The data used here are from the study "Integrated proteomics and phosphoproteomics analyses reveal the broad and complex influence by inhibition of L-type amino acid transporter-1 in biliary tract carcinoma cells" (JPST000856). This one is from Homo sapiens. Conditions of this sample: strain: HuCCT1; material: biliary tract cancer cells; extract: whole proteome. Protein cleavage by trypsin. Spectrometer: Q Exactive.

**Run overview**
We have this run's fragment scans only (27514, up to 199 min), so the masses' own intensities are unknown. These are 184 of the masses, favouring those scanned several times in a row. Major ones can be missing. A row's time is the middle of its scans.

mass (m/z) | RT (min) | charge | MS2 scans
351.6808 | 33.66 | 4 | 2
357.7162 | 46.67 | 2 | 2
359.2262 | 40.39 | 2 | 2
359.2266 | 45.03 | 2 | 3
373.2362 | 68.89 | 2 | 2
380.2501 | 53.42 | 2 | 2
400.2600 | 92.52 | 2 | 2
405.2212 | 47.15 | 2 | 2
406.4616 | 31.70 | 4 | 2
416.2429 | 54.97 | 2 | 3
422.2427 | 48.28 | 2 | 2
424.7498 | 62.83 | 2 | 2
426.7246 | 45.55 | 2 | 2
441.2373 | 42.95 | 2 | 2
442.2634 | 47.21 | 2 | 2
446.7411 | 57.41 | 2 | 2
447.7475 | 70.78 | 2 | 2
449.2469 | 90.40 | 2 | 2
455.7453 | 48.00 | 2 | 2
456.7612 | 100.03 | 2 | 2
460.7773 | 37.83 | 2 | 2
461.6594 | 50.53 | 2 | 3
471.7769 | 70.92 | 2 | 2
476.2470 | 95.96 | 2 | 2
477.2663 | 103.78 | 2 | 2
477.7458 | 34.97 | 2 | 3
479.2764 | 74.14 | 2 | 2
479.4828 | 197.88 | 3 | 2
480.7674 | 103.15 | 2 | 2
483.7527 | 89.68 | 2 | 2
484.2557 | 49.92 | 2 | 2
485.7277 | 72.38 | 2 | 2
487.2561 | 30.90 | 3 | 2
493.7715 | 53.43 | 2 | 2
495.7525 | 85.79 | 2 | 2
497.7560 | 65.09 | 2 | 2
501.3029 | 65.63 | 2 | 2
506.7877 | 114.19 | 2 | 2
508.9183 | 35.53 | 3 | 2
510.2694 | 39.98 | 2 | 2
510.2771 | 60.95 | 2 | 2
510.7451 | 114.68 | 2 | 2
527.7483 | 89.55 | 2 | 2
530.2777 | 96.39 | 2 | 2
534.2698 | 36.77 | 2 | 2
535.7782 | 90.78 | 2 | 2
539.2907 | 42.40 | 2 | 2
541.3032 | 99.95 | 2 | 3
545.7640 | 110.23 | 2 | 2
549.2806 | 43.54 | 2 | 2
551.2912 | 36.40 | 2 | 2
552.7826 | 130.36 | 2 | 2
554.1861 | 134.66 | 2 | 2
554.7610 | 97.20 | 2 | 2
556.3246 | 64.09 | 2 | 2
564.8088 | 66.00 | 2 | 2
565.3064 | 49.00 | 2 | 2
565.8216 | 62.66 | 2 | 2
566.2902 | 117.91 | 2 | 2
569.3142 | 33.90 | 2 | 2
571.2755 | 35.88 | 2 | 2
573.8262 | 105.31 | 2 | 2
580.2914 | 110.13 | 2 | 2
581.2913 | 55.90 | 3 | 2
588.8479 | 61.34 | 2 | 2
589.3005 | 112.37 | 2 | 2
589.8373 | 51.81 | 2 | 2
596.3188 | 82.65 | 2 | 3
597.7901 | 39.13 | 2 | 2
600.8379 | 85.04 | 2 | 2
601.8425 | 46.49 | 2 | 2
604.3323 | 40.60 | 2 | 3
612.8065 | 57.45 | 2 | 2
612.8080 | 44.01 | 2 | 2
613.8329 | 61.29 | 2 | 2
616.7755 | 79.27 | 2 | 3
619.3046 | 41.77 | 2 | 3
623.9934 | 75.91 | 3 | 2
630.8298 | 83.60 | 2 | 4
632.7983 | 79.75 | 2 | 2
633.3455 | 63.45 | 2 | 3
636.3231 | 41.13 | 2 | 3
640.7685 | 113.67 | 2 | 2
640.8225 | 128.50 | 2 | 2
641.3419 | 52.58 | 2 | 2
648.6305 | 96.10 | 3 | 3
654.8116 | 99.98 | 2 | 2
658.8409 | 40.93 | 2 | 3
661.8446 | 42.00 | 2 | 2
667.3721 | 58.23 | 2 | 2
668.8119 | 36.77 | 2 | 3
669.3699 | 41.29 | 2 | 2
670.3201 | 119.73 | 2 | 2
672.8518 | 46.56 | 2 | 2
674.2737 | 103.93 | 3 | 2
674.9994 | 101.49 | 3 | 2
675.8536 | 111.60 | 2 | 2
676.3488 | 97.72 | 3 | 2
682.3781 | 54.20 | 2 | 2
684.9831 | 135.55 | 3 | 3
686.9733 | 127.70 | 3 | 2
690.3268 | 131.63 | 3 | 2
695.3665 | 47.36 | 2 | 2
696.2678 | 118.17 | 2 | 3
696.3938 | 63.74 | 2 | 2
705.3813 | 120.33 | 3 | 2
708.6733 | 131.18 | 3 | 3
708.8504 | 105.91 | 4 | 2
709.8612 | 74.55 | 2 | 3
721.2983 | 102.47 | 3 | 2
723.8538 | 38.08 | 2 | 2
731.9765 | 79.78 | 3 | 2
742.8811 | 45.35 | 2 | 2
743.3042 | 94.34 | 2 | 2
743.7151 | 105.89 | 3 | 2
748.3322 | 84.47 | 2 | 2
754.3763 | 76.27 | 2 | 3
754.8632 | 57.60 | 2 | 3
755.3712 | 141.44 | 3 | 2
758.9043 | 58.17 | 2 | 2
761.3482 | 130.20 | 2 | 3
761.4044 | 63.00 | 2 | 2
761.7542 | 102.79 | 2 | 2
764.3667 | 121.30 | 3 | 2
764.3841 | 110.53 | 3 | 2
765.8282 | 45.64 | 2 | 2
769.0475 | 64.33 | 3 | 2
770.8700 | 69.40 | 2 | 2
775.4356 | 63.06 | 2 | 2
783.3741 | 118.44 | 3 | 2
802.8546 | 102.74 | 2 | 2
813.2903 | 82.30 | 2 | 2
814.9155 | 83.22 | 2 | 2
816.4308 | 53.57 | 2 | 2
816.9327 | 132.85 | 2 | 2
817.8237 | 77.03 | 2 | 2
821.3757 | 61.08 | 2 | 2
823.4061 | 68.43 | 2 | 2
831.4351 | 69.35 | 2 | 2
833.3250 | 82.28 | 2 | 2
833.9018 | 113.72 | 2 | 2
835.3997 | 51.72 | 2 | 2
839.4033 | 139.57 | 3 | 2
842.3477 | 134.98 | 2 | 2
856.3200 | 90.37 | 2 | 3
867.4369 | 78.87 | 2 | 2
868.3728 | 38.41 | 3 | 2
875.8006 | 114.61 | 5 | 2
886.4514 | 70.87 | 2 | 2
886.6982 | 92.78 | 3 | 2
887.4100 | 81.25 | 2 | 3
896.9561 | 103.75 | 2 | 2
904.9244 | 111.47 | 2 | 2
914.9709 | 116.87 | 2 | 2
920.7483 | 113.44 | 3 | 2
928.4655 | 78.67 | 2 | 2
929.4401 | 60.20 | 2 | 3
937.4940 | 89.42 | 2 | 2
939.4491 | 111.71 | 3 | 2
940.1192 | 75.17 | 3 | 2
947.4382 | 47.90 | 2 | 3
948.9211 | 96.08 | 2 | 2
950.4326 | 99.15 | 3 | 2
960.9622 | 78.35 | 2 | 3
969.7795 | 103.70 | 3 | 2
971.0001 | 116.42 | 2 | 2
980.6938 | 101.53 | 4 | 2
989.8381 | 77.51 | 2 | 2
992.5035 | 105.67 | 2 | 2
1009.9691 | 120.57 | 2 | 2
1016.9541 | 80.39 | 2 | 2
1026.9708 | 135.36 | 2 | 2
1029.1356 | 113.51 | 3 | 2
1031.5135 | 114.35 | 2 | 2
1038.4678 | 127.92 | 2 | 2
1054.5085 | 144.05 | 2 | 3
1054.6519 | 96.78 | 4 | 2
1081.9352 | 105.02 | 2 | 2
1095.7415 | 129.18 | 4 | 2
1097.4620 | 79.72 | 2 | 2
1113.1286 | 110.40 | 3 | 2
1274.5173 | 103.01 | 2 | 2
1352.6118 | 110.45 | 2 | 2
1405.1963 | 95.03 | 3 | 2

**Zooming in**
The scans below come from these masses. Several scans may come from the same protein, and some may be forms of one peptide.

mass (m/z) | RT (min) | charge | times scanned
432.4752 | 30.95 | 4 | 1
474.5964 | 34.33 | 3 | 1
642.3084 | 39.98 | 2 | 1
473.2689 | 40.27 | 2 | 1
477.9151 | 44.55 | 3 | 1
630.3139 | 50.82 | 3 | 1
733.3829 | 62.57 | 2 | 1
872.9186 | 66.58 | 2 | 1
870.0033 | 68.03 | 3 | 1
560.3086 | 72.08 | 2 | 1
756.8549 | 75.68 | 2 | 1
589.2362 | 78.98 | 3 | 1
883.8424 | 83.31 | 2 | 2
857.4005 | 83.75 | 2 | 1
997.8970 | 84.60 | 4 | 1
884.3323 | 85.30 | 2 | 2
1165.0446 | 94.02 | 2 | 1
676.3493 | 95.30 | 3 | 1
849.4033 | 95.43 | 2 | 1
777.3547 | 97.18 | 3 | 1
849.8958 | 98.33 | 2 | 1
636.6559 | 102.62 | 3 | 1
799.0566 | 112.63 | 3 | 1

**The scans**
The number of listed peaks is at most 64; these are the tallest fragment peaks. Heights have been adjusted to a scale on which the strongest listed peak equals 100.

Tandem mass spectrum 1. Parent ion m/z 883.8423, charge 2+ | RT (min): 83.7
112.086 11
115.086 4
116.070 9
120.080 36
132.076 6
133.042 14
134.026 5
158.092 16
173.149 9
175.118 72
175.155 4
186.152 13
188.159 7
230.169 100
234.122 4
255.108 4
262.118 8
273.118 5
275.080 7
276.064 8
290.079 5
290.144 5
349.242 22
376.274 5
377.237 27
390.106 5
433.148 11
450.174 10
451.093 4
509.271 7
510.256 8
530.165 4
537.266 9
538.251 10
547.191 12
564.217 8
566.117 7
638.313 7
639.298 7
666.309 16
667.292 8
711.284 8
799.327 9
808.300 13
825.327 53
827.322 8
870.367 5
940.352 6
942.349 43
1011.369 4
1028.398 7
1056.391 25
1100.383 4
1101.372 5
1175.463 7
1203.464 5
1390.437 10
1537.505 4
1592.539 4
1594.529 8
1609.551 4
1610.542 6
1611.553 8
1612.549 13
Annotated peaks: no ion series assigned
What it could be: unassigned

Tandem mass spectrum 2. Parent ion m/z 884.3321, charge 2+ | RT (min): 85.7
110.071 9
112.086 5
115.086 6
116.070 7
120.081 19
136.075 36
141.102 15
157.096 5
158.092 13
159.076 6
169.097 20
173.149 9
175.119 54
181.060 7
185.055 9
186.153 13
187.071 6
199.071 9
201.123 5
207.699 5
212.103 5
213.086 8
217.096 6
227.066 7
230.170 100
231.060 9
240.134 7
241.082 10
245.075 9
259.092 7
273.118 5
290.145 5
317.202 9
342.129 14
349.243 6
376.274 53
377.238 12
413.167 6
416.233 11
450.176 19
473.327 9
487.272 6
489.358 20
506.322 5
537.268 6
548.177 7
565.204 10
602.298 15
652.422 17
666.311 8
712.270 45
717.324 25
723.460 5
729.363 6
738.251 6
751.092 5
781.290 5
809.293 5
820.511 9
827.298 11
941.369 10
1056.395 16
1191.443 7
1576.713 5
Annotated peaks:
tag ion	230.17
y1	175.12
y5	712.27
F immonium	120.08
y3	450.18
b6	1056.40
y1-NH3	158.09
b1	377.24
y6	827.30
b5	941.37
y4	565.20
b3	666.31
y4-NH3	548.18
a1	349.24
b2	537.27
R-NH3 immonium	112.09
y2	290.15
y6-H2O	809.29
y2-NH3	273.12
What it could be: {"[TMT6plex]-FC[Carbamidomethyl]EC[Carbamidomethyl]DN[Deamidated]FN[Deamidated]C[Carbamidomethyl]DR": 0.99}
Source protein: Integrin beta-1 (ITGB1, P05556)

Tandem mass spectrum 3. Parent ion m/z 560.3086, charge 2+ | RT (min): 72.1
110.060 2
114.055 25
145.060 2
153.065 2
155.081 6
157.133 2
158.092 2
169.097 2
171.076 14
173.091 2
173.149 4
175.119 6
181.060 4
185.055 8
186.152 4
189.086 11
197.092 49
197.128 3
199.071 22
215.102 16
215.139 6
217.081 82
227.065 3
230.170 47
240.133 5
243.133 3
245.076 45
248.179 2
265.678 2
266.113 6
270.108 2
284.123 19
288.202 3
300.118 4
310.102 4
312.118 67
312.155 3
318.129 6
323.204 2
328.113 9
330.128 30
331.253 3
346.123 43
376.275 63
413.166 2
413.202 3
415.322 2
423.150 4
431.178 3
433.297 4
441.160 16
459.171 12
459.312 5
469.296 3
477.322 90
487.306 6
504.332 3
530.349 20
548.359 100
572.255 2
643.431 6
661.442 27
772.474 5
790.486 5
Annotated peaks:
y3	548.36
y2	477.32
internal TD	217.08
b3-H2O	312.12
y1	376.28
b2-H2O	197.09
tag ion	230.17
internal DE	245.08
internal TDE	346.12
b3	330.13
y4	661.44
b1	114.06
internal TD-H2O	199.07
y3-H2O	530.35
b4-H2O	441.16
b2	215.10
b4	459.17
internal TD-CO	189.09
internal TDE-H2O	328.11
y4-H2O	643.43
internal EL-CO	215.14
internal AT-H2O	155.08
y5	790.49
y2-H2O	459.31
y5-H2O	772.47
internal DE-H2O	227.07
a4	431.18
internal EL	243.13
internal AT	173.09
b5	572.26
What it could be: {"[Acetyl]-ATDELATK[TMT6plex]": 0.99}
Source protein: EF-hand domain-containing protein D2 (EFHD2, Q96C19)

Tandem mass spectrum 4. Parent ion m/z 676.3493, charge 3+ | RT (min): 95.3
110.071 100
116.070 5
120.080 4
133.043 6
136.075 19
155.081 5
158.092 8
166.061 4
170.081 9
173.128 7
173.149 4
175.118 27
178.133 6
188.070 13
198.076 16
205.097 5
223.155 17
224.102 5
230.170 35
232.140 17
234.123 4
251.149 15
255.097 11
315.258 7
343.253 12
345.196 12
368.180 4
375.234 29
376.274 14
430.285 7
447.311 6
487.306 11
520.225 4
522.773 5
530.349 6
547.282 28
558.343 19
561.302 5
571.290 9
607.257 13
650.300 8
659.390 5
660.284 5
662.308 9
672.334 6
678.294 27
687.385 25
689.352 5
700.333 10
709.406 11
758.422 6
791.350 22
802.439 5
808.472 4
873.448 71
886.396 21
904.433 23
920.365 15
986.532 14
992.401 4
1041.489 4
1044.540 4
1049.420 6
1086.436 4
Annotated peaks:
H immonium	110.07
b7	873.45
tag ion	230.17
y3	375.23
y5	547.28
y1	175.12
b5	687.39
y8	904.43
y7	791.35
b4	558.34
internal LH-CO	223.16
internal LH	251.15
b8	986.53
b1	343.25
b3	487.31
y6	662.31
y1-NH3	158.09
b2	430.29
a1	315.26
a4	530.35
b6	758.42
a5	659.39
y9	1041.49
What it could be: {"[TMT6plex]-LSGAQ[Deamidated]ADLHIEDGDSIR": 0.99}
Source protein: Persulfide dioxygenase ETHE1, mitochondrial (ETHE1, O95571)

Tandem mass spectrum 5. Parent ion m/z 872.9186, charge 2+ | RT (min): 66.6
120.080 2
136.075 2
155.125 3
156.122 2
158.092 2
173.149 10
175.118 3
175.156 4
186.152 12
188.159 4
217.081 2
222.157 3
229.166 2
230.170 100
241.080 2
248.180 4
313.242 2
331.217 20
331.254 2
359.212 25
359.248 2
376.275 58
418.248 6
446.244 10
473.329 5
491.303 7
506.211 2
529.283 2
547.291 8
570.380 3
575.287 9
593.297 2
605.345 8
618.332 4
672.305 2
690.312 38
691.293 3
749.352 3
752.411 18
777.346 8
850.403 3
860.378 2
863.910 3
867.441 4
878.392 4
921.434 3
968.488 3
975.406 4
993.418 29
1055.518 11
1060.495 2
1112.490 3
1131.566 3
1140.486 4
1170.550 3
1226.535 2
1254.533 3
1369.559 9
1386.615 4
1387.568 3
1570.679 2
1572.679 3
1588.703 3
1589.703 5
Annotated peaks:
tag ion	230.17
y1	376.28
b4	690.31
b7	993.42
b1	359.21
a1	331.22
y4	752.41
y7	1055.52
b2	446.24
b3	575.29
b10	1369.56
y3	605.35
a3	547.29
b5	777.35
y2	491.30
a2	418.25
b8	1140.49
b7-H2O	975.41
y10	1386.62
y5	867.44
b6	878.39
y6	968.49
b9	1254.53
a6	850.40
precursor-H2O^2	863.91
a8	1112.49
y8	1170.55
a5	749.35
F immonium	120.08
b6-H2O	860.38
b4-H2O	672.31
internal SE	217.08
a9	1226.54
y1-NH3	359.25
What it could be: {"[TMT6plex]-ESEDSTDFNDK[TMT6plex]": 0.99}
Source protein: Small ribosomal subunit protein uS2m (MRPS2, Q9Y399)

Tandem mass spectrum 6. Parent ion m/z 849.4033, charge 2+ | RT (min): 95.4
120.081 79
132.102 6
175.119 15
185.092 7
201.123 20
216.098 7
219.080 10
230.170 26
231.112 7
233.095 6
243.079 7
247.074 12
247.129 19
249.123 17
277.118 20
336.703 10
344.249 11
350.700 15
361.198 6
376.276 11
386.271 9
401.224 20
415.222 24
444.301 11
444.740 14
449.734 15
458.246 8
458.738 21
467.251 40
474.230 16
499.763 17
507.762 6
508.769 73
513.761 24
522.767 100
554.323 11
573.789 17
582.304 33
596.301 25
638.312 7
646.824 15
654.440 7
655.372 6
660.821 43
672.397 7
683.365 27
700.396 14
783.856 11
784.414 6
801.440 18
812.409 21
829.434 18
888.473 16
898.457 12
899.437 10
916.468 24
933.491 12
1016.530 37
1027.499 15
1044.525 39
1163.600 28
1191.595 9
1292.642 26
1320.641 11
Annotated peaks:
b8^2	522.77
F immonium	120.08
b10^2	660.82
b8	1044.53
a8	1016.53
a9	1163.60
b5-NH3	683.37
a10	1292.64
tag ion	230.17
b9^2	596.30
b8-H2O^2	513.76
b7	916.47
b6^2	415.22
b7^2	458.74
b6-NH3	812.41
internal FE	277.12
y2	247.13
b6	829.43
a6	801.44
internal FE-CO	249.12
a7	888.47
b7-H2O^2	449.73
b8-NH3	1027.50
b5	700.40
internal MD	247.07
b7-H2O	898.46
b12^2	783.86
b4-NH3	554.32
b10	1320.64
internal MD-CO	219.08
b7-NH3	899.44
b1	386.27
b9	1191.60
internal SQ	216.10
a5	672.40
y1	132.10
What it could be: {"[TMT6plex]-RAGGEESQFEMDI": 0.99}
Source protein: Eukaryotic translation initiation factor 4E-binding protein 1 (EIF4EBP1, Q13541)

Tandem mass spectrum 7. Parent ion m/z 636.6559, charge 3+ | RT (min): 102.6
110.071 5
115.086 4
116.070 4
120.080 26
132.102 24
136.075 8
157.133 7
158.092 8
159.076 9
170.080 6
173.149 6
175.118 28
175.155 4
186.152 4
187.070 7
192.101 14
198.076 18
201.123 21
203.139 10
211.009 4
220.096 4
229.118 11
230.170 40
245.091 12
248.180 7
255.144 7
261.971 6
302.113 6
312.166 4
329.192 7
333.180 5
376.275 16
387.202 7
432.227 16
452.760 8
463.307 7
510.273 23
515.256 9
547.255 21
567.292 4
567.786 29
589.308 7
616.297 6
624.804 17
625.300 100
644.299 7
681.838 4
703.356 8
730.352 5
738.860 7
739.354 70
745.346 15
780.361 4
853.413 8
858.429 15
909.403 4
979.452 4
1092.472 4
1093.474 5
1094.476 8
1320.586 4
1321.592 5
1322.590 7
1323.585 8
Annotated peaks:
b7^2	625.30
b9^2	739.35
tag ion	230.17
b6^2	567.79
y1	132.10
b5^2	510.27
internal DI-CO	201.12
b3	547.26
b2	432.23
internal DI	229.12
y2	203.14
internal DA-CO	159.08
b11^2	853.41
b4^2	452.76
internal DA	187.07
y11^2	738.86
b7-H2O^2	616.30
b9-H2O^2	730.35
b8^2	681.84
What it could be: {"[TMT6plex]-SDN[Deamidated]K[TMT6plex]DDDIDIDAI": 0.99}
Source protein: Eukaryotic translation initiation factor 5 (EIF5, P55010)

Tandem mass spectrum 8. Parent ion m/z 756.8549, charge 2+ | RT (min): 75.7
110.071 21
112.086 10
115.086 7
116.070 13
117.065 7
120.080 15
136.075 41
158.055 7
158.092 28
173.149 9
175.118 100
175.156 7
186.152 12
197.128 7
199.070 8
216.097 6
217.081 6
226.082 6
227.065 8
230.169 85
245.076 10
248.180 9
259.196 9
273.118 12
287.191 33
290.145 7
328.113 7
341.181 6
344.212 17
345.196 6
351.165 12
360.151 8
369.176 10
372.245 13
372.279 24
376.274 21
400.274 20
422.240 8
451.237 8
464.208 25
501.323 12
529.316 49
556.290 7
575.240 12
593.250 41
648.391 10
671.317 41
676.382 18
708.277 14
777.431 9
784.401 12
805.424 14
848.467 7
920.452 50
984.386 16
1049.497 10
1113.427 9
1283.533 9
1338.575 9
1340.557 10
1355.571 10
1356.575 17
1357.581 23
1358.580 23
Annotated peaks:
y1	175.12
tag ion	230.17
b6	920.45
b3	529.32
y5	593.25
b1	287.19
y1-NH3	158.09
y4	464.21
a2	372.28
b2	400.27
b4	676.38
y8	984.39
F immonium	120.08
y6	708.28
b5	805.42
y2-NH3	273.12
a3	501.32
y5-H2O	575.24
b7	1049.50
R-NH3 immonium	112.09
a4	648.39
internal ED	245.08
y9	1113.43
b10	1338.58
a1	259.20
a5	777.43
internal ES-H2O	199.07
internal ED-H2O	227.07
y3-NH3	360.15
y2	290.15
internal ES	217.08
What it could be: {"[TMT6plex]-GIEFEDESSDR": 0.99}
Source protein: Soluble lamin-associated protein of 75 kDa (FAM169A, Q9Y6X4)

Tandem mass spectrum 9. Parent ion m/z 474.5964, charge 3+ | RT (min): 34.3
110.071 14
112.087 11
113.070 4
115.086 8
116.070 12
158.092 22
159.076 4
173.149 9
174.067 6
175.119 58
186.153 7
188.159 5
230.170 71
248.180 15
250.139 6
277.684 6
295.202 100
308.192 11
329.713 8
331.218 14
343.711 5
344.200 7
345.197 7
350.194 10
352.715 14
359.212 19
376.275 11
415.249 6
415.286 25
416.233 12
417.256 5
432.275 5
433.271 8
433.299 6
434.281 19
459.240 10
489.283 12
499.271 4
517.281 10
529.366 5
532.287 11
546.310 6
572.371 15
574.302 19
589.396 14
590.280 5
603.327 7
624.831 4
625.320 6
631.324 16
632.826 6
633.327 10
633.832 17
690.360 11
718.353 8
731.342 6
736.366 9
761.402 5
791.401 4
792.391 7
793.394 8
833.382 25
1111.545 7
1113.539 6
Annotated peaks:
y3^2	295.20
tag ion	230.17
y1	175.12
internal GK[TMT6plex]	415.29
b7	833.38
y1-NH3	158.09
b4	574.30
b1	359.21
b5	631.32
y3-NH3	572.37
y4^2	352.72
y3	589.40
a1	331.22
b2	416.23
a3	489.28
R-NH3 immonium	112.09
y9^2	532.29
a6	690.36
b3	517.28
b6	718.35
y4-NH3^2	344.20
a5	603.33
a4	546.31
b3-H2O	499.27
internal GT	159.08
What it could be: {"[TMT6plex]-EGTGGSN[Deamidated]GK[TMT6plex]R": 0.99}
Source protein: ATP-dependent RNA helicase DDX42 (DDX42, Q86XP3)

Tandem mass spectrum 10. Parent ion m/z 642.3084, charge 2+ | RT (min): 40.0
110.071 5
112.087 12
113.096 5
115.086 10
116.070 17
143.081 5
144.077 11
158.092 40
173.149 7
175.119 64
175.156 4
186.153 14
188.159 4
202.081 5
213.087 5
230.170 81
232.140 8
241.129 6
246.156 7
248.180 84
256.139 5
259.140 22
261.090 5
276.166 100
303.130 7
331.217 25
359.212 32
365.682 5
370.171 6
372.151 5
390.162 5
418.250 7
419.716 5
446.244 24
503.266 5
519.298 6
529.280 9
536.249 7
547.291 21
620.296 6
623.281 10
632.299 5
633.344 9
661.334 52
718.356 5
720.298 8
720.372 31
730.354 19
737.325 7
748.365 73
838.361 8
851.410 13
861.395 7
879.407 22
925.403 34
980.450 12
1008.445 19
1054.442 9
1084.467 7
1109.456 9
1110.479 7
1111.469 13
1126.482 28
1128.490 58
Annotated peaks:
y2	276.17
tag ion	230.17
b5	748.37
y1	175.12
b4	661.33
y1-NH3	158.09
y8	925.40
b1	359.21
a5	720.37
a1	331.22
b2	446.24
b6	879.41
y2-NH3	259.14
b3	547.29
b7	1008.45
b5-H2O	730.35
a6	851.41
R-NH3 immonium	112.09
a7	980.45
y5	623.28
b3-H2O	529.28
y6-NH3	720.30
internal STN	303.13
y6	737.33
a2	418.25
y4	536.25
b6-H2O	861.40
a3	519.30
internal ME	261.09
internal STNS	390.16
internal NS	202.08
What it could be: {"[TMT6plex]-ESTNSMETR": 0.99}
Source protein: Prefoldin subunit 3 (VBP1, P61758)

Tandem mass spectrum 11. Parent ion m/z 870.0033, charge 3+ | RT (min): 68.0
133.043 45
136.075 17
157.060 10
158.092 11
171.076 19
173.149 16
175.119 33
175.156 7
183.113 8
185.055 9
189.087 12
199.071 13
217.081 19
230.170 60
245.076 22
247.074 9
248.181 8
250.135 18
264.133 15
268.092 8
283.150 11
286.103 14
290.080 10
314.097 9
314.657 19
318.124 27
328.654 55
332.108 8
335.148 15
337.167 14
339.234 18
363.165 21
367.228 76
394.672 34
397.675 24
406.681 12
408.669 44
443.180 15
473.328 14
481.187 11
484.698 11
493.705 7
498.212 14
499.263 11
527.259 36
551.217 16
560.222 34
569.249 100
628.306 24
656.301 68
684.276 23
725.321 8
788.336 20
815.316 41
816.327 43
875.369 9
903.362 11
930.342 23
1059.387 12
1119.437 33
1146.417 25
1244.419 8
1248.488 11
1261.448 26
Annotated peaks:
y4	569.25
b1	367.23
b3	656.30
tag ion	230.17
b3^2	328.65
C(cam) immonium	133.04
b4^2	408.67
b4	816.33
y6	815.32
b2	527.26
b7^2	560.22
y1	175.12
b7	1119.44
y2-NH3	318.12
y10	1261.45
y9	1146.42
a3	628.31
y5	684.28
y7	930.34
internal DE	245.08
a4	788.34
internal ST-H2O	171.08
internal TD	217.08
a1	339.23
Y immonium	136.08
b7-H2O^2	551.22
y2	335.15
b5-H2O^2	443.18
b2^2	264.13
y3	498.21
internal TD-H2O	199.07
y8	1059.39
internal ST	189.09
a2	499.26
b5	903.36
b8	1248.49
y1-NH3	158.09
y3-NH3	481.19
internal C[Carbamidomethyl]E	290.08
internal DM	247.07
a5	875.37
internal N[Deamidated]SE-H2O	314.10
y10-NH3	1244.42
internal N[Deamidated]SE	332.11
b6-H2O^2	493.71
What it could be: {"[TMT6plex]-HC[Carbamidomethyl]EC[Carbamidomethyl]STDEVN[Deamidated]SEDMDAYC[Carbamidomethyl]R": 0.99}
Source protein: Integrin beta-1 (ITGB1, P05556)

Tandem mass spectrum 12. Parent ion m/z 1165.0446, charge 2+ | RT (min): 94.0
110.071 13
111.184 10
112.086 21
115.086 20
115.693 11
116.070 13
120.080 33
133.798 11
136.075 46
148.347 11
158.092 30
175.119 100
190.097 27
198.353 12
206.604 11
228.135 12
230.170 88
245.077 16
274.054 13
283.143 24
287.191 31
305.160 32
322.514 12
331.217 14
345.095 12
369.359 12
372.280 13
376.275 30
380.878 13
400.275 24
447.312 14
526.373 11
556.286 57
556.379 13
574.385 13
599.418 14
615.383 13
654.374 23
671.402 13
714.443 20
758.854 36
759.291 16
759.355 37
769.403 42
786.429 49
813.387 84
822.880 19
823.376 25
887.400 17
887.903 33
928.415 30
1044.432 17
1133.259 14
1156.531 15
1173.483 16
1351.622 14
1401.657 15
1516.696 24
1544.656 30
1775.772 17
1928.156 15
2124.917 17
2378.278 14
Annotated peaks:
y1	175.12
tag ion	230.17
y6	813.39
y4	556.29
b5	786.43
Y immonium	136.08
b5-NH3	769.40
b11^2 M+1	759.36
b11^2	758.85
b13^2 M+1	887.90
F immonium	120.08
y2-NH3	305.16
b1	287.19
y7	928.42
y1-NH3	158.09
b12^2 M+1	823.38
b2	400.28
b11	1516.70
b4-NH3	654.37
R-NH3 immonium	112.09
b12^2	822.88
b13^2	887.40
internal ED	245.08
b10	1401.66
precursor-NH3^2	1156.53
b4	671.40
b3	556.38
a2	372.28
What it could be: {"[TMT6plex]-GIRDDIEEEDDQEAYFR": 0.99}
Source protein: ATP-dependent RNA helicase DDX42 (DDX42, Q86XP3)

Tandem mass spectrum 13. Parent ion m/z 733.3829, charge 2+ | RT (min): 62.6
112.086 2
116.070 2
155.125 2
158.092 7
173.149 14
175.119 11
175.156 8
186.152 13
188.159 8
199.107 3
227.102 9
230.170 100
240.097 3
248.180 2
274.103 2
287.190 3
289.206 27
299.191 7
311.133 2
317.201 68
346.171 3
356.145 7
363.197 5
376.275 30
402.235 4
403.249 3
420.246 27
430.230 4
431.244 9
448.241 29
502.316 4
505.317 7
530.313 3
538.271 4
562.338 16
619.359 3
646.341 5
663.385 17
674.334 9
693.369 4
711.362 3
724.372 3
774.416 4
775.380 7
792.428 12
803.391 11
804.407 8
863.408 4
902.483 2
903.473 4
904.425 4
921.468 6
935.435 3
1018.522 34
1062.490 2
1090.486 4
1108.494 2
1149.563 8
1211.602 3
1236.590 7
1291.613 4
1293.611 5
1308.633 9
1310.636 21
Annotated peaks:
tag ion	230.17
b1	317.20
y7	1018.52
y1	376.28
b2	448.24
a2	420.25
a1	289.21
y4	663.39
y3	562.34
y5	792.43
internal PE	227.10
b4	674.33
y8	1149.56
y2	505.32
internal PEQ[Deamidated]	356.15
y6	921.47
a4	646.34
y5-H2O	774.42
b2-H2O	430.23
b6	904.43
b8	1090.49
precursor-H2O^2	724.37
internal PE-CO	199.11
a8	1062.49
What it could be: {"[TMT6plex]-SMPEQ[Deamidated]TGEK[TMT6plex]": 0.99}
Source protein: Large ribosomal subunit protein eL30 (RPL30, P62888)

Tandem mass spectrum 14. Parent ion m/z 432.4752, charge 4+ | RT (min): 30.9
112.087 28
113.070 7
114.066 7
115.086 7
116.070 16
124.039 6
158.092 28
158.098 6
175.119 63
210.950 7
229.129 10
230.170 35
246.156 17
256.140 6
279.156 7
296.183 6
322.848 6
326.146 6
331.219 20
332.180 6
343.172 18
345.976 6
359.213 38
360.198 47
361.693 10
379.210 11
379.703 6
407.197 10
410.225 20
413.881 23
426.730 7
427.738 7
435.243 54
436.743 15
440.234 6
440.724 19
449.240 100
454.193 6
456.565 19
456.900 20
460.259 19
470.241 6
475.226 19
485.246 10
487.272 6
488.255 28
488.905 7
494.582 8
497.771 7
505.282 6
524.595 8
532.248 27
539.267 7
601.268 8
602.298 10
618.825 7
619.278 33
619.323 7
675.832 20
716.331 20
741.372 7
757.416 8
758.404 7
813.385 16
Annotated peaks:
b5-NH3^2	449.24
y1	175.12
y3	360.20
b1	359.21
tag ion	230.17
y6	619.28
y1-NH3	158.09
R-NH3 immonium	112.09
b2	488.26
y5	532.25
y11^3	413.88
a1	331.22
y12^3	456.90
y7	716.33
b10-NH3^2	675.83
a2	460.26
y4	475.23
b10^3	456.57
y3-NH3	343.17
y2	246.16
y8	813.39
y8^2	407.20
y9^2	485.25
y2-NH3	229.13
b3	602.30
b11^3	494.58
y6-H2O	601.27
b6-NH3^2	497.77
b11^2	741.37
b4	758.40
internal PPSGD	454.19
b4^2	379.70
b2-H2O	470.24
What it could be: {"[TMT6plex]-EENRRPPSGDNAR": 0.99}
Source protein: Elongin-A (ELOA, Q14241)

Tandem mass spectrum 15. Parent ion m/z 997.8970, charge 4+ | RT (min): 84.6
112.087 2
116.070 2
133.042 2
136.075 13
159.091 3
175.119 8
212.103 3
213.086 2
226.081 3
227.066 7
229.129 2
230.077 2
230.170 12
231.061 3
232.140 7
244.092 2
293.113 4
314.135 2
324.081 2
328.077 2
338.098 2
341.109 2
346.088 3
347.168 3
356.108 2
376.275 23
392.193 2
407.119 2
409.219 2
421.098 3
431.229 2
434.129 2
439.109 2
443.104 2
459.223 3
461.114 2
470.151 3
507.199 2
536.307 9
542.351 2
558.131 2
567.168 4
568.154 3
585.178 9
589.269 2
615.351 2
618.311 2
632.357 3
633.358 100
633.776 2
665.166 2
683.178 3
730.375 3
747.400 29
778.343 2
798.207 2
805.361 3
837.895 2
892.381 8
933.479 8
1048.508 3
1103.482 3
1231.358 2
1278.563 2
Annotated peaks:
Y immonium	136.08
tag ion	230.17
b5	892.38
y1	175.12
y2	232.14
y7	805.36
y3	347.17
b7	1103.48
C(cam) immonium	133.04
b4	778.34
b3	618.31
y4	507.20
R-NH3 immonium	112.09
What it could be: {"[TMT6plex]-VC[Carbamidomethyl]EC[Carbamidomethyl]NPNYTGSAC[Carbamidomethyl]DC[Carbamidomethyl]SLDTSTC[Carbamidomethyl]EASN[Deamidated]GQIC[Carbamidomethyl]N[Deamidated]GR": 0.65}
Source protein: Integrin beta-1 (ITGB1, P05556), if the peptide is right

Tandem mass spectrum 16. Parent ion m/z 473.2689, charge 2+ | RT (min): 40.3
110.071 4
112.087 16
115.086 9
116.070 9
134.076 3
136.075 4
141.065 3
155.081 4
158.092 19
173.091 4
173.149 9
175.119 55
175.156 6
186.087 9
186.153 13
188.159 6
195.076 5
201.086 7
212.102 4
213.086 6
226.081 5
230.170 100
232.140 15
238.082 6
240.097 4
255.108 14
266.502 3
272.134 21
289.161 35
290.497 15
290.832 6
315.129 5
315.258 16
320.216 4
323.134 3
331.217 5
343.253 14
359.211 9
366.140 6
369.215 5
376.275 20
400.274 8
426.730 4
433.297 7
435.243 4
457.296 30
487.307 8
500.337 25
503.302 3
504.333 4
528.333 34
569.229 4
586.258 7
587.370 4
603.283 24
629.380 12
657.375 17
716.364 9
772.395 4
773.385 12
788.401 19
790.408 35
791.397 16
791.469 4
Annotated peaks:
tag ion	230.17
y1	175.12
y2	289.16
b4	528.33
b3	457.30
a4	500.34
y6	603.28
y2-NH3	272.13
y1-NH3	158.09
b5	657.38
a1	315.26
R-NH3 immonium	112.09
b1	343.25
a5	629.38
internal GGA	186.09
b2	400.27
y6-NH3	586.26
internal AQ[Deamidated]N	315.13
What it could be: {"[TMT6plex]-IGGAQ[Deamidated]NR": 0.99}
Source protein: Macrophage migration inhibitory factor (MIF, P14174)

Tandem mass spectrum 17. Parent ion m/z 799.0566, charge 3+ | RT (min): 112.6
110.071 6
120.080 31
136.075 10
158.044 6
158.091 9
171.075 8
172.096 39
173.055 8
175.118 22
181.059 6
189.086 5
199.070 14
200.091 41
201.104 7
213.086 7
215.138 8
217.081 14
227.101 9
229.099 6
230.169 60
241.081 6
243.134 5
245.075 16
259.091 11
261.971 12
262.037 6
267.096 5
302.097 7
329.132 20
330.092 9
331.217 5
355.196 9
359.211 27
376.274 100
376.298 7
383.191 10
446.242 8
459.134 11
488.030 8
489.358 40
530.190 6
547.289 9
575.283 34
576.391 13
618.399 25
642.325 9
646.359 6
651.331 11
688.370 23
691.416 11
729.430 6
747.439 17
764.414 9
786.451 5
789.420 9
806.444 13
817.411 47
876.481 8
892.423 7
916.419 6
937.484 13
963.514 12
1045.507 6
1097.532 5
Annotated peaks:
y1	376.27
tag ion	230.17
b5	817.41
y2	489.36
b3	575.28
b1	359.21
b4	688.37
y6	937.48
y5	806.44
y3	576.39
y4	691.42
y5-NH3	789.42
a3	547.29
b2	446.24
b7	1045.51
a1	331.22
What it could be: {"[TMT6plex]-ESELEPMNGEIMDDSLK[TMT6plex]": 0.90}
Source protein: Soluble lamin-associated protein of 75 kDa (FAM169A, Q9Y6X4)

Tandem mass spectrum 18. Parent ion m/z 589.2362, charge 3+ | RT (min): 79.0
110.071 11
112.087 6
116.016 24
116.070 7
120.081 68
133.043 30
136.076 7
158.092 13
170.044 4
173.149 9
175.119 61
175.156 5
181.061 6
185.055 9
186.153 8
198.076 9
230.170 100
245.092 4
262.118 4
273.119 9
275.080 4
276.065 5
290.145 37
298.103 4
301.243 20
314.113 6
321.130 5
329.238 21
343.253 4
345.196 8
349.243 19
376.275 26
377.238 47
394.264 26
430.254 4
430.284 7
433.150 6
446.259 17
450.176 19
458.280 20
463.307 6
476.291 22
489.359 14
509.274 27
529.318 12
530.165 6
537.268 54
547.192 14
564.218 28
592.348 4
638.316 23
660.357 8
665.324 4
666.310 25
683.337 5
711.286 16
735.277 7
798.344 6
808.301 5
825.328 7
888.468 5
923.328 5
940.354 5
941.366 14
Compared with scan 2, this peptide measures about 1.96 Da lighter. Shared peaks include that scan's b1, b2, b3, b5, y1, y2 and y3. Shifted by that mass: that scan's y6 to 825.33.
Annotated peaks:
tag ion	230.17
F immonium	120.08
y1	175.12
b2	537.27
b1	377.24
y2	290.15
C(cam) immonium	133.04
y4	564.22
a2	509.27
b3	666.31
a3	638.32
a1	349.24
y3	450.18
y5	711.29
y4-NH3	547.19
b5	941.37
y1-NH3	158.09
y2-NH3	273.12
y6	825.33
R-NH3 immonium	112.09
y3-NH3	433.15
y7-NH3	923.33
y7	940.35
internal C[Carbamidomethyl]D	276.07
y6-NH3	808.30
internal NC[Carbamidomethyl]	275.08
internal NF	262.12
What it could be: {"[TMT6plex]-FC[Carbamidomethyl]EC[Carbamidomethyl]DNFNC[Carbamidomethyl]DR": 0.99}
Source protein: Integrin beta-1 (ITGB1, P05556)

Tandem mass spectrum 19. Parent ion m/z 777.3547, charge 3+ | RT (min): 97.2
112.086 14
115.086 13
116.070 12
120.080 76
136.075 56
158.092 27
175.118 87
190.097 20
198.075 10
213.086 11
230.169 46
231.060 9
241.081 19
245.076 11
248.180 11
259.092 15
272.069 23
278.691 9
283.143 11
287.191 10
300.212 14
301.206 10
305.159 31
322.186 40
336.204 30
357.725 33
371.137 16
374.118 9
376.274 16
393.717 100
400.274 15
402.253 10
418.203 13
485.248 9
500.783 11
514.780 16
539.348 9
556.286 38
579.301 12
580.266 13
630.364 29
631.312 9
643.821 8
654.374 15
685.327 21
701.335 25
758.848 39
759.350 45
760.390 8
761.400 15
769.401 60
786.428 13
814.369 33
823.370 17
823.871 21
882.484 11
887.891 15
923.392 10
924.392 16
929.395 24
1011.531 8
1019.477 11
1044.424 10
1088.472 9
Against scan 12, this peptide measures about 0.97 Da heavier. The peaks in common include scan 12's b1, b2, b5, b11^2, y1 and y4. Moved by the same mass, divided by the ion's charge: scan 12's b12^2 to 823.37, b13^2 to 887.89, y6 to 814.37, y7 to 929.40.
Annotated peaks:
b5^2	393.72
y1	175.12
F immonium	120.08
b5-NH3	769.40
Y immonium	136.08
tag ion	230.17
b11^2 M+1	759.35
y2	322.19
b11^2	758.85
y4	556.29
y6	814.37
y2-NH3	305.16
b4^2	336.20
y1-NH3	158.09
b10^2	701.34
y7	929.40
y5	685.33
b12^2 M+1	823.87
internal EE-H2O	241.08
b12^2	823.37
b7^2	514.78
b2	400.27
b4-NH3	654.37
b13^2	887.89
internal EE	259.09
R-NH3 immonium	112.09
b5	786.43
b8^2	579.30
b6-NH3	882.48
internal ED	245.08
b1	287.19
y8	1044.42
b3^2	278.69
b3-NH3	539.35
internal DD	231.06
y3	485.25
internal EED	374.12
b7-NH3	1011.53
b9^2	643.82
What it could be: {"[TMT6plex]-GIRDDIEEEDDQ[Deamidated]EAYFR": 0.90}
Source protein: ATP-dependent RNA helicase DDX42 (DDX42, Q86XP3)

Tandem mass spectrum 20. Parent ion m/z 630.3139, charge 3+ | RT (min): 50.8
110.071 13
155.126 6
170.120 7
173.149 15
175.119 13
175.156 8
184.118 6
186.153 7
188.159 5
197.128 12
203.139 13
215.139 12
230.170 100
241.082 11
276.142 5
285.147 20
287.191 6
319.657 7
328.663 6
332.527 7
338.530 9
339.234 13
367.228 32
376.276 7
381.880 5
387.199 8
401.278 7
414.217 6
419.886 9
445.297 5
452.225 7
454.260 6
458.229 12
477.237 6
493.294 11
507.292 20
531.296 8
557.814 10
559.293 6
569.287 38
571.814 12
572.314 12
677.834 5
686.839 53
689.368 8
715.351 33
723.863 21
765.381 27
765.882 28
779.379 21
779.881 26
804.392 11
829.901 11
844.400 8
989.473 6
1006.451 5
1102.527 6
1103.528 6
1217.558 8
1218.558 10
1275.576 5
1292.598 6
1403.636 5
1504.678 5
Annotated peaks:
tag ion	230.17
b8^2	686.84
b3	569.29
b9^2	715.35
b1	367.23
b10^2 M+1	779.88
b10^2	779.38
b3^2	285.15
b5^2	507.29
y2	203.14
a1	339.23
H immonium	110.07
b6^2 M+1	572.31
b6^2	571.81
internal DSK[TMT6plex]E	689.37
b4-H2O^2	319.66
b2	454.26
b4^2	328.66
b1^2	184.12
b3-H2O^2	276.14
b8-H2O^2	677.83
What it could be: {"[TMT6plex]-HSDSK[TMT6plex]EDDGQEIA": 0.99}
Source protein: CD276 antigen (CD276, Q5ZPR3)

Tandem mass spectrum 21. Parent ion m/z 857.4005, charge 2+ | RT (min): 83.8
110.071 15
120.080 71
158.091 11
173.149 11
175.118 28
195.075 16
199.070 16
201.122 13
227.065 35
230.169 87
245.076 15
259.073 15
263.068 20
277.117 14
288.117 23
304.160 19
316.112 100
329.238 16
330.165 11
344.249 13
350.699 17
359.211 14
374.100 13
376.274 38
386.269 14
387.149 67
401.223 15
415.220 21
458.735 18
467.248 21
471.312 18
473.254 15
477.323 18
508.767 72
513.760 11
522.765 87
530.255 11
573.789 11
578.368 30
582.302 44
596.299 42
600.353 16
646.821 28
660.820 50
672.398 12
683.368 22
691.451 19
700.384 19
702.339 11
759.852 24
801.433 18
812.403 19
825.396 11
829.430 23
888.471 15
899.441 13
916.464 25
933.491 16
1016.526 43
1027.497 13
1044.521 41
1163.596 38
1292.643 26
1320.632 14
Compared with scan 6, this peptide measures about 15.99 Da heavier. Shared peaks include that scan's b6^2, b7, b7^2, b8, b8^2, b9^2, b10 and b10^2.
Annotated peaks:
internal GEE	316.11
tag ion	230.17
b8^2	522.77
F immonium	120.08
b10^2	660.82
a8	1016.53
b9^2	596.30
b8	1044.52
a10	1292.64
b7	916.46
b6	829.43
b5-NH3	683.37
b6^2	415.22
b5	700.38
b6-NH3	812.40
b7^2	458.74
a6	801.43
a7	888.47
b1	386.27
b10	1320.63
b7-NH3	899.44
b8-NH3	1027.50
a5	672.40
b8-H2O^2	513.76
y3-CH4SO	330.17
precursor-CH4SO^2	825.40
What it could be: {"[TMT6plex]-RAGGEESQFEM[Oxidation]DI": 0.98}
Source protein: Eukaryotic translation initiation factor 4E-binding protein 1 (EIF4EBP1, Q13541)

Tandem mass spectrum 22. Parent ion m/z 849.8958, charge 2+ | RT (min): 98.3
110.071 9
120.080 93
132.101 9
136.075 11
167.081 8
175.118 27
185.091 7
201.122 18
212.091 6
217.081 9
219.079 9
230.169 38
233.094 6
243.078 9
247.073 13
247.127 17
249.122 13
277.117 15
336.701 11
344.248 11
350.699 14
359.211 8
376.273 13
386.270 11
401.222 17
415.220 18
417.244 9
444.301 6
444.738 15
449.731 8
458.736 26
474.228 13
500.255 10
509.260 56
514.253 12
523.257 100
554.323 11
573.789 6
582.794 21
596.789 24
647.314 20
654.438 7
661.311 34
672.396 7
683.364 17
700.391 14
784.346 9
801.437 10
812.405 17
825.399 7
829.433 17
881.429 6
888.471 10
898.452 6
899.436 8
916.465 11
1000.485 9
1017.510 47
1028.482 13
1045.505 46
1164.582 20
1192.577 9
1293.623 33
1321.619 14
Against scan 6, the neutral mass is about 0.99 Da heavier. Recurring here: scan 6's b1, b5, b6, b6^2, b7, b7^2, y1 and y2. Shifted by that mass, divided by the ion's charge: scan 6's b8 to 1045.51, b8^2 to 523.26, b9 to 1192.58, b9^2 to 596.79, b10 to 1321.62.
Annotated peaks:
b8^2	523.26
F immonium	120.08
a8	1017.51
b8	1045.51
tag ion	230.17
b10^2	661.31
a10	1293.62
b7^2	458.74
b9^2	596.79
a9	1164.58
b6^2	415.22
y2	247.13
b5-NH3	683.36
b6-NH3	812.41
b6	829.43
internal Q[Deamidated]F	277.12
b10	1321.62
b5	700.39
internal MD	247.07
b8-NH3	1028.48
internal Q[Deamidated]F-CO	249.12
b8-H2O^2	514.25
b7	916.47
b1	386.27
b4-NH3	554.32
a6	801.44
a7	888.47
y1	132.10
b12^2	784.35
b9	1192.58
internal MD-CO	219.08
internal ES	217.08
b7-NH3	899.44
b7-H2O^2	449.73
a5	672.40
b7-H2O	898.45
What it could be: {"[TMT6plex]-RAGGEESQ[Deamidated]FEMDI": 0.99}
Source protein: Eukaryotic translation initiation factor 4E-binding protein 1 (EIF4EBP1, Q13541)

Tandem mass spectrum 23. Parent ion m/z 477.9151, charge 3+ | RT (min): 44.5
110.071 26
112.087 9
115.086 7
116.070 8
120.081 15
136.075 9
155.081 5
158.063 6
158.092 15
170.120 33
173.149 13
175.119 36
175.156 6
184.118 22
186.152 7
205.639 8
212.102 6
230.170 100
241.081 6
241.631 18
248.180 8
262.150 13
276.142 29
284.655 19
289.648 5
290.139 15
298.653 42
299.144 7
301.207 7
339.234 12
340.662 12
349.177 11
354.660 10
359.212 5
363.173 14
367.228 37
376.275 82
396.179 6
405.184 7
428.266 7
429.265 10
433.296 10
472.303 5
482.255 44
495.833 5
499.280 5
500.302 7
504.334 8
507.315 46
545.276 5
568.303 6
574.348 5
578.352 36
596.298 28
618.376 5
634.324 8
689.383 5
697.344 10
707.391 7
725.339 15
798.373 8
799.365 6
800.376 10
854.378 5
Annotated peaks:
tag ion	230.17
y1	376.28
y2	507.32
b2	482.26
b3^2	298.65
b1	367.23
y3	578.35
b3	596.30
H immonium	110.07
b1^2	184.12
b2^2	241.63
b3-NH3^2	290.14
b4	725.34
b4^2	363.17
a1	339.23
a4	697.34
b4-NH3^2	354.66
y4	707.39
a3	568.30
y4-H2O	689.38
b5	854.38
b3-H2O^2	289.65
What it could be: {"[TMT6plex]-HDNEEAMK[TMT6plex]": 0.99}
Source protein: 6-phosphofructo-2-kinase/fructose-2,6-bisphosphatase 2 (PFKFB2, O60825)

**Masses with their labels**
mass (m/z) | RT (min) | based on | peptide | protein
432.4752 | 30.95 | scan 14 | [TMT6plex]-EENRRPPSGDNAR | ELOA
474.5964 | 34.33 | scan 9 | [TMT6plex]-EGTGGSN[Deamidated]GK[TMT6plex]R | DDX42
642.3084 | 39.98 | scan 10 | [TMT6plex]-ESTNSMETR | VBP1
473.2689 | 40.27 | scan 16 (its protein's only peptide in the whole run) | [TMT6plex]-IGGAQ[Deamidated]NR | MIF (rests on one peptide)
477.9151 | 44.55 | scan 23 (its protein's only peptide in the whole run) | [TMT6plex]-HDNEEAMK[TMT6plex] | PFKFB2 (rests on one peptide)
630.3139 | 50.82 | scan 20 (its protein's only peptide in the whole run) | [TMT6plex]-HSDSK[TMT6plex]EDDGQEIA | CD276 (rests on one peptide)
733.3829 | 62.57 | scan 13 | [TMT6plex]-SMPEQ[Deamidated]TGEK[TMT6plex] | RPL30
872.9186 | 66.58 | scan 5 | [TMT6plex]-ESEDSTDFNDK[TMT6plex] | MRPS2
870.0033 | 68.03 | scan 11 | [TMT6plex]-HC[Carbamidomethyl]EC[Carbamidomethyl]STDEVN[Deamidated]SEDMDAYC[Carbamidomethyl]R | ITGB1
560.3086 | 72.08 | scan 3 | [Acetyl]-ATDELATK[TMT6plex] | EFHD2
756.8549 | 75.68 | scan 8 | [TMT6plex]-GIEFEDESSDR | FAM169A
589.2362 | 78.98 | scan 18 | [TMT6plex]-FC[Carbamidomethyl]EC[Carbamidomethyl]DNFNC[Carbamidomethyl]DR | ITGB1
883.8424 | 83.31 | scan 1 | unknown | -
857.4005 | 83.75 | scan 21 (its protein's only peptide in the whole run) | [TMT6plex]-RAGGEESQFEM[Oxidation]DI | EIF4EBP1 (rests on one peptide)
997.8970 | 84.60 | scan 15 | [TMT6plex]-VC[Carbamidomethyl]EC[Carbamidomethyl]NPNYTGSAC[Carbamidomethyl]DC[Carbamidomethyl]SLDTSTC[Carbamidomethyl]EASN[Deamidated]GQIC[Carbamidomethyl]N[Deamidated]GR (uncertain) | ITGB1, if the peptide is right
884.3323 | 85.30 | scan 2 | [TMT6plex]-FC[Carbamidomethyl]EC[Carbamidomethyl]DN[Deamidated]FN[Deamidated]C[Carbamidomethyl]DR | ITGB1
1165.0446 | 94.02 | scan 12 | [TMT6plex]-GIRDDIEEEDDQEAYFR | DDX42
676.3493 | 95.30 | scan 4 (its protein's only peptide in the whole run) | [TMT6plex]-LSGAQ[Deamidated]ADLHIEDGDSIR | ETHE1 (rests on one peptide)
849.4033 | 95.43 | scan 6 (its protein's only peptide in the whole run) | [TMT6plex]-RAGGEESQFEMDI | EIF4EBP1 (rests on one peptide)
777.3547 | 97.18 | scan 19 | [TMT6plex]-GIRDDIEEEDDQ[Deamidated]EAYFR | DDX42
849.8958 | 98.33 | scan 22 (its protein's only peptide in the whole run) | [TMT6plex]-RAGGEESQ[Deamidated]FEMDI | EIF4EBP1 (rests on one peptide)
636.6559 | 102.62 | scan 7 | [TMT6plex]-SDN[Deamidated]K[TMT6plex]DDDIDIDAI | EIF5
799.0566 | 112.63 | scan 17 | [TMT6plex]-ESELEPMNGEIMDDSLK[TMT6plex] | FAM169A

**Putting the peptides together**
- Scans 2, 11 and 18: 2 peptides of Integrin beta-1 (ITGB1, P05556). These scans cover residues 499-517 and 552-562 of its 798 residues. Scan 15 may belong here too.
- Scans 8 and 17: 2 peptides of Soluble lamin-associated protein of 75 kDa (FAM169A, Q9Y6X4). These scans cover residues 391-401 and 421-437 of its 670 residues.
- Scans 9, 12 and 19: 2 peptides of ATP-dependent RNA helicase DDX42 (DDX42, Q86XP3). These scans cover residues 146-162 and 798-807 of its 938 residues.